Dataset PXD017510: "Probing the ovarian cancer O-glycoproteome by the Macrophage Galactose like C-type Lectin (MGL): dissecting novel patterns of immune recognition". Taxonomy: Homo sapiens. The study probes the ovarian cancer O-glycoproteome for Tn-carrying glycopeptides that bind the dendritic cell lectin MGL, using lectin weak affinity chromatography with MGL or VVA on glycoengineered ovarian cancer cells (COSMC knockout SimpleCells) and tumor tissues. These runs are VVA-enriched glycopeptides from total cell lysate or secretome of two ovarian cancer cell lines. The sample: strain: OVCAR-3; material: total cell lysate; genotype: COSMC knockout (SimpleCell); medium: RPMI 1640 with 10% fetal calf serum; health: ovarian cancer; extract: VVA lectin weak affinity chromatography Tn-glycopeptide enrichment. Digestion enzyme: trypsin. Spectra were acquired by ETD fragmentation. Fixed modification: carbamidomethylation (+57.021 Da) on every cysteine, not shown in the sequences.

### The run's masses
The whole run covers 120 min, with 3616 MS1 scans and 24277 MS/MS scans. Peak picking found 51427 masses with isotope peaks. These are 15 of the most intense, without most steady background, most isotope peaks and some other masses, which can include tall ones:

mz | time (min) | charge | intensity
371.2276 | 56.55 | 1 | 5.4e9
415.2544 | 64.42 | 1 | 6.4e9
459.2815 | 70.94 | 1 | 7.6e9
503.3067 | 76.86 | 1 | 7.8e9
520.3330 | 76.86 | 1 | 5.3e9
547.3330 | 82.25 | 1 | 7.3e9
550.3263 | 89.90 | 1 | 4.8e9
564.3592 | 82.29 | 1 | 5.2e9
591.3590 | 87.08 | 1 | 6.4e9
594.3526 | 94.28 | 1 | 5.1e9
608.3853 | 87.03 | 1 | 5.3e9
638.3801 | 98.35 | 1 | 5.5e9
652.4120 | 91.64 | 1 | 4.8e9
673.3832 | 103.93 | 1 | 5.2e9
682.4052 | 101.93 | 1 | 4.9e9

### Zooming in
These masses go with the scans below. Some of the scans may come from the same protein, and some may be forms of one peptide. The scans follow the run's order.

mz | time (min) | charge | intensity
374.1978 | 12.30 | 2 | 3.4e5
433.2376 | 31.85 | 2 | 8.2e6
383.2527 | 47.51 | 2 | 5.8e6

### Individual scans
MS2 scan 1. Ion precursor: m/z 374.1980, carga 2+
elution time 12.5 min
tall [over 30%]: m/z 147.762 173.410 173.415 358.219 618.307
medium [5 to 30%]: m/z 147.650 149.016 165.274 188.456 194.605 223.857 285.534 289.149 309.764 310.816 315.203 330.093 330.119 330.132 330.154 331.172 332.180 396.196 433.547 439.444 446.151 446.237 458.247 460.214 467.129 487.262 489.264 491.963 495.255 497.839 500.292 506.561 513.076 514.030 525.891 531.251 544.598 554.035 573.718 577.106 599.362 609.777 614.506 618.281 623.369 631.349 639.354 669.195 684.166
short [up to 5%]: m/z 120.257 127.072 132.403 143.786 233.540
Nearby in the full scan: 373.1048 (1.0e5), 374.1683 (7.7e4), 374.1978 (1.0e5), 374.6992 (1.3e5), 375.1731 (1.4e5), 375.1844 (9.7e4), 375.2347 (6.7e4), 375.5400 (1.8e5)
First choice: LSAEAEK, probability 99%
Source protein: Plectin (PLEC, Q15149)
Marked peaks: 618.307 -> c_6 | 331.172 -> z_3 | 332.180 -> z_3+H | 460.214 -> z_4 | 531.251 -> z_5 | 618.281 -> z_6 | 489.264 -> c_5

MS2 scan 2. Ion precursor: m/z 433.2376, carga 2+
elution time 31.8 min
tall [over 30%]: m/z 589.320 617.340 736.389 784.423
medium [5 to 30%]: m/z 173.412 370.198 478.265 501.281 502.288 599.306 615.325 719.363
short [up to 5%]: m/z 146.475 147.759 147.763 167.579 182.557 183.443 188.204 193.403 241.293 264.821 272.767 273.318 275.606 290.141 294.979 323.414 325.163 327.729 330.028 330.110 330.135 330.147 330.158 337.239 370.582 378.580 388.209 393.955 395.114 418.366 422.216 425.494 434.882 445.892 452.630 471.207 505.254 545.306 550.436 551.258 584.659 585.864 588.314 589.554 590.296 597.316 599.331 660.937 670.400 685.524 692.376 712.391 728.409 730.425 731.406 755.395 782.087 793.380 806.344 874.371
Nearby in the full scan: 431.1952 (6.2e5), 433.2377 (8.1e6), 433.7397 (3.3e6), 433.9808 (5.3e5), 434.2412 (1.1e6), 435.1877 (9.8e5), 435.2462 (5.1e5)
First choice: HIHPSFK, probability 98%
Source protein: SH3 domain-binding protein 4 (SH3BP4, Q9P0V3)
Marked peaks: 736.389 -> c_6 | 589.320 -> c_5 | 599.306 -> z_5 | 502.288 -> c_4 | 501.281 -> c_4-H | 615.325 -> y_5 | 478.265 -> y_4 | 712.391 -> z_6 | 588.314 -> c_5-H | 728.409 -> y_6

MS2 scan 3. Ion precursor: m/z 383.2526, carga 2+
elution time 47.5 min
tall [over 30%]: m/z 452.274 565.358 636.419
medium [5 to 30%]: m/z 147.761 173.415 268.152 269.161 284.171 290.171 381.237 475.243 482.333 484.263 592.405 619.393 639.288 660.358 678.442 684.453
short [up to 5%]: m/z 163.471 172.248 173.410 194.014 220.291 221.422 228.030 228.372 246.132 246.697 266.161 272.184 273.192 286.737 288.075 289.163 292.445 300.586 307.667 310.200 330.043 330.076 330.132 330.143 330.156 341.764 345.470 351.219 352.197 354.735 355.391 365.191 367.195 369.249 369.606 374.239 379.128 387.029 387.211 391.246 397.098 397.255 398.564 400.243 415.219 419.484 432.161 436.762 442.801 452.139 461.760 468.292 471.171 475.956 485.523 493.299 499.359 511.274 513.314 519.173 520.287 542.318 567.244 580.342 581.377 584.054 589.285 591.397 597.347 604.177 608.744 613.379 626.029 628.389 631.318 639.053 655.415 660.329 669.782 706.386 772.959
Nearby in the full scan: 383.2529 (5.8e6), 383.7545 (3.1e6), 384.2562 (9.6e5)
First choice: ALLLAHK, probability 90%; alternatively ALLALHK, probability 5%
These differ by one swap of neighbours.
Source protein: Protein timeless homolog (TIMELESS, Q9UNS1)
Marked peaks (first sequence): 636.419 -> c_6 | 565.358 -> z_5 | 452.274 -> z_4 | 678.442 -> z_6 | 269.161 -> z_2+H | 284.171 -> y_2 | 268.152 -> z_2 | 581.377 -> y_5 | 499.359 -> c_5 | 468.292 -> y_4

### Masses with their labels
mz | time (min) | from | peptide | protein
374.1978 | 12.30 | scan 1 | LSAEAEK | PLEC
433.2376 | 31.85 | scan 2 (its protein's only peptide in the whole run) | HIHPSFK | SH3BP4 (rests on one peptide)
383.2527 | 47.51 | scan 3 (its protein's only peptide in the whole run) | ALLLAHK | TIMELESS (rests on one peptide)